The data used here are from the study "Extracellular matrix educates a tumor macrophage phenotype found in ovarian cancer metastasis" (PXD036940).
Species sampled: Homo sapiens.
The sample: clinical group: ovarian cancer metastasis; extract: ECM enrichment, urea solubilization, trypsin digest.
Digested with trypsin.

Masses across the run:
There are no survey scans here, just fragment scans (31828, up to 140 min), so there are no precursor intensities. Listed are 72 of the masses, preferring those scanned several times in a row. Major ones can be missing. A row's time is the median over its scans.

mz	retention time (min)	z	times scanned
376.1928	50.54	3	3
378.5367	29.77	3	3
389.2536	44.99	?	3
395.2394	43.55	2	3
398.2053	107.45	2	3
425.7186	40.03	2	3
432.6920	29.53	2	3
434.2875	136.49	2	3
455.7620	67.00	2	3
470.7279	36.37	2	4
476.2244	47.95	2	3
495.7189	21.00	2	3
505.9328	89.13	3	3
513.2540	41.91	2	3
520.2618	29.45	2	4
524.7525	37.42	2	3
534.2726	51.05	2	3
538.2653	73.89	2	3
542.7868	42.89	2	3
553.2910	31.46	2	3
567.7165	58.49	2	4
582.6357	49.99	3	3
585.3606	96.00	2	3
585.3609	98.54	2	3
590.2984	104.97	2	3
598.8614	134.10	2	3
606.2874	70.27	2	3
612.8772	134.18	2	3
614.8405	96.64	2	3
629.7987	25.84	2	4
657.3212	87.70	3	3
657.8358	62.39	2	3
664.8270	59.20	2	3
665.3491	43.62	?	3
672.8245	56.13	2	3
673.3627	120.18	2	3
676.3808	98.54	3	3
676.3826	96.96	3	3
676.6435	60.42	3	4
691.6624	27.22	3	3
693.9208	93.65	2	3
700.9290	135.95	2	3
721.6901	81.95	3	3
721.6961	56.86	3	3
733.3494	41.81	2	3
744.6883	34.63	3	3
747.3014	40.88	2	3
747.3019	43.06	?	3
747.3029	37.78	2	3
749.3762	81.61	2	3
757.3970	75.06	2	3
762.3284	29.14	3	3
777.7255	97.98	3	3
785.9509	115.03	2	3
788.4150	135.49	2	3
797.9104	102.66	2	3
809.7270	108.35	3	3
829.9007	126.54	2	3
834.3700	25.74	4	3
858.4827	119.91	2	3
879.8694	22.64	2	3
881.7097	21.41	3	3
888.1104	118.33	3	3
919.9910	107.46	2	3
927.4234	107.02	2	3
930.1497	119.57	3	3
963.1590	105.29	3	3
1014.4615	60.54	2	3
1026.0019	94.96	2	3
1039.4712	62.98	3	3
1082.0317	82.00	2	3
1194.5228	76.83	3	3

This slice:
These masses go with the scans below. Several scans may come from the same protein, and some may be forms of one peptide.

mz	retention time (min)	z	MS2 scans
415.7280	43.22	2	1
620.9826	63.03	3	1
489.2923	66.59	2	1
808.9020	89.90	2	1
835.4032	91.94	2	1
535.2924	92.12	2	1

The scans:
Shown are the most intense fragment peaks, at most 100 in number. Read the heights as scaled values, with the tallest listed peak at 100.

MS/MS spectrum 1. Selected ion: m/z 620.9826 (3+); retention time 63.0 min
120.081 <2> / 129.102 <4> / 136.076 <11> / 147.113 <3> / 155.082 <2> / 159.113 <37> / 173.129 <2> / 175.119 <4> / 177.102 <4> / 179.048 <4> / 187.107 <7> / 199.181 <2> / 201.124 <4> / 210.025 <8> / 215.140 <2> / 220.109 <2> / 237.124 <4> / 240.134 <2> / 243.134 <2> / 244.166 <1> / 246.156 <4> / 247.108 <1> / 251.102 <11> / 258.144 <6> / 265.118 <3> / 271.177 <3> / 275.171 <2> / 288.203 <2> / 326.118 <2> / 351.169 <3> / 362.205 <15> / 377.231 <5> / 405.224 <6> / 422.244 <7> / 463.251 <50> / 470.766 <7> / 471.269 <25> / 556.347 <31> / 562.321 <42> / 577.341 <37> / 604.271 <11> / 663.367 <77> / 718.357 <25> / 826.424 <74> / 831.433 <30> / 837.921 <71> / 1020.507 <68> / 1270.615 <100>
Peaks accounted for: 129.10 [y1-H2O]; 136.08 [imm(Y)]; 147.11 [y1]; 155.08 [internal GP]; 159.11 [a2]; 173.13 [internal TV-CO]; 187.11 [b2]; 201.12 [internal TV]; 215.14 [internal LE-CO]; 237.12 [internal YT-CO]; 243.13 [internal LE]; 247.11 [internal YT-H2O]; 258.14 [y2-NH3]; 265.12 [internal YT]; 275.17 [y2]; 362.21 [y3]; 405.22 [internal GPLH]; 463.25 [y4]; 562.32 [y5]; 663.37 [y6]; 826.42 [y7]; 837.92 [y15^2+]; 1270.62 [y11]
Proposed peptide: SVGPLHSDLEYTVTSQK - confident, 99%
Protein: BOS complex subunit NOMO1 (NOMO1, Q15155) (or a close relative)

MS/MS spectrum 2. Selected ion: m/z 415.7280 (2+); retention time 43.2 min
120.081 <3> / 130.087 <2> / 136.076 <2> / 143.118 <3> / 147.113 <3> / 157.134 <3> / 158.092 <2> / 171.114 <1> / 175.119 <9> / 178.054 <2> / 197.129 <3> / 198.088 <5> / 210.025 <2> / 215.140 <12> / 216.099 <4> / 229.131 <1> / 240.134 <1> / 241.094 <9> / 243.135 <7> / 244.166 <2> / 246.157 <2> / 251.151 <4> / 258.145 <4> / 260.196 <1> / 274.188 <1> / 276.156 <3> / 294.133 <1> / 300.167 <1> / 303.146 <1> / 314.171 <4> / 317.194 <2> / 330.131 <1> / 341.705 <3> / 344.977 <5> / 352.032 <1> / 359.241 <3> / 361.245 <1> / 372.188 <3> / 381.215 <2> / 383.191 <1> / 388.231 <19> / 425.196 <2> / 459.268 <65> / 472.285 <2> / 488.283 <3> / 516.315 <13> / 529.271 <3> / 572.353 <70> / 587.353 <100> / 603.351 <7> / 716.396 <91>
Peaks accounted for: 158.09 [y1-NH3]; 175.12 [y1]; 240.13 [internal GSL-H2O]; 241.09 [b3-H2O]; 258.15 [internal GSL]; 274.19 [y2]; 372.19 [b4]; 388.23 [y4]; 459.27 [y5]; 572.35 [y6]
Proposed peptide: NGSLAGGVR - confident, 99%
Protein: Protein crumbs homolog 2 (CRB2, Q5IJ48)

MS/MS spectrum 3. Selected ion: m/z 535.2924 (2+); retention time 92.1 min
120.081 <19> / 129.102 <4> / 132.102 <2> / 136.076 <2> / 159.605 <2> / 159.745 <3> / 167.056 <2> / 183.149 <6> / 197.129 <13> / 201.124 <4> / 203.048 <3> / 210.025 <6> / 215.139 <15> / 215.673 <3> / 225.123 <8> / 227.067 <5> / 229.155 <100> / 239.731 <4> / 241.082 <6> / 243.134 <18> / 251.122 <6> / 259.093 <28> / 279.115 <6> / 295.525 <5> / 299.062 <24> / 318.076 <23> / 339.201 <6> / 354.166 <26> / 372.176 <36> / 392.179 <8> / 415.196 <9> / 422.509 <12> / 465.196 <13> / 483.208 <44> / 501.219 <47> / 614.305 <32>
Peaks accounted for: 132.10 [y1]; 215.14 [a2]; 225.12 [b2-H2O]; 229.16 [y2]; 241.08 [internal EE-H2O]; 243.13 [b2]; 259.09 [internal EE]; 339.20 [y3-H2O]; 354.17 [b3-H2O]; 372.18 [b3]; 483.21 [b4-H2O]; 501.22 [b4]; 614.31 [b5]
Proposed peptide: ELEEIVQPI - confident, 99%
Protein: Endoplasmic reticulum chaperone BiP (HSPA5, P11021)

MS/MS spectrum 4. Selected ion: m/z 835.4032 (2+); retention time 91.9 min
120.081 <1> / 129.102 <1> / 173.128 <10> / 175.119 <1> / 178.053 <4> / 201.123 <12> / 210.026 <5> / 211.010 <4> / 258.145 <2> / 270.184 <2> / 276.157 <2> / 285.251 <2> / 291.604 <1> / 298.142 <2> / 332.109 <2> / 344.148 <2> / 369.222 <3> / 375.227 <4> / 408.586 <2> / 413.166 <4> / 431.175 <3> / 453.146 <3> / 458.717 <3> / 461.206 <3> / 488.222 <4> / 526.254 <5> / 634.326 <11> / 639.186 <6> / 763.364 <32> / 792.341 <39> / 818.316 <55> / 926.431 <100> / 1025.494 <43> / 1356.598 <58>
Peaks accounted for: 129.10 [y1-H2O]; 173.13 [a2]; 201.12 [b2]; 258.15 [y2-H2O]; 276.16 [y2]; 332.11 [internal DDT]; 344.15 [internal LDD]; 375.23 [y3]; 431.18 [internal DDTV]; 453.15 [internal YEC[+57.0215]]; 526.25 [b5-H2O]; 634.33 [y5]; 763.36 [y6]; 926.43 [y7]; 1025.49 [y8]; 1356.60 [y11]
Proposed peptide: SLLDDTVYEC[+57.0215]VVEK - confident, 99%
Protein: Protein 4.1 (EPB41, P11171)

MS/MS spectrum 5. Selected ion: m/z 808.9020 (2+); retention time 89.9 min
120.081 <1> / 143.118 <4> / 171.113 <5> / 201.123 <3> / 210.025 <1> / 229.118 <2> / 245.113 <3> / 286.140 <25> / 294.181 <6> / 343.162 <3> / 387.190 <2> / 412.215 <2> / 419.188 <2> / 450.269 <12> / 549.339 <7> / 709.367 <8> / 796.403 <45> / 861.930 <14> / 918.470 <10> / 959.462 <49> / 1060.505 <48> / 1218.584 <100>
Peaks accounted for: 120.08 [imm(F)]; 143.12 [a2]; 171.11 [b2]; 201.12 [internal ID-CO]; 229.12 [internal ID]; 286.14 [b3]; 294.18 [y2]; 450.27 [y4]; 549.34 [y5]; 709.37 [y6]; 796.40 [y7]; 959.46 [y8]; 1060.51 [y9]; 1218.58 [y11]
Proposed peptide: GIDLGTTYSC[+57.0215]VGVFK - confident, 99%
Protein: Endoplasmic reticulum chaperone BiP (HSPA5, P11021)

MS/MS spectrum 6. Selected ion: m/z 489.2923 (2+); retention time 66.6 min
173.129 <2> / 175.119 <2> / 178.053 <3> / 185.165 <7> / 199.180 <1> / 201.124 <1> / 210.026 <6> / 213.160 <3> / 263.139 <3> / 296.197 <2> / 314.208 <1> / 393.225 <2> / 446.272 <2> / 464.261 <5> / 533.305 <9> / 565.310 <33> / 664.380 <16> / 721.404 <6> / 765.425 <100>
Peaks accounted for: 173.13 [internal VT-CO]; 175.12 [y1]; 185.17 [a2]; 201.12 [internal VT]; 213.16 [b2]; 296.20 [b3-H2O]; 314.21 [b3]; 393.23 [y3]; 464.26 [y4]; 565.31 [y5]; 664.38 [y6]; 765.43 [y7]
Proposed peptide: LVTVTAAFR - confident, 99%
Protein: von Willebrand factor A domain-containing protein 1 (VWA1, Q6PCB0)

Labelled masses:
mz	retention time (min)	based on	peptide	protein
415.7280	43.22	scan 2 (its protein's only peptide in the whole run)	NGSLAGGVR	CRB2 (rests on one peptide)
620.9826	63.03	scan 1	SVGPLHSDLEYTVTSQK	NOMO1 (or a close relative)
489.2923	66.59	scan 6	LVTVTAAFR	VWA1
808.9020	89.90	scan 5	GIDLGTTYSC[+57.0215]VGVFK	HSPA5
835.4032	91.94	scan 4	SLLDDTVYEC[+57.0215]VVEK	EPB41
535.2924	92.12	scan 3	ELEEIVQPI	HSPA5

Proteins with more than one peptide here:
- Scans 3 and 5: 2 peptides of Endoplasmic reticulum chaperone BiP (HSPA5, P11021). These scans cover residues 32-46 and 622-630 of its 654 residues.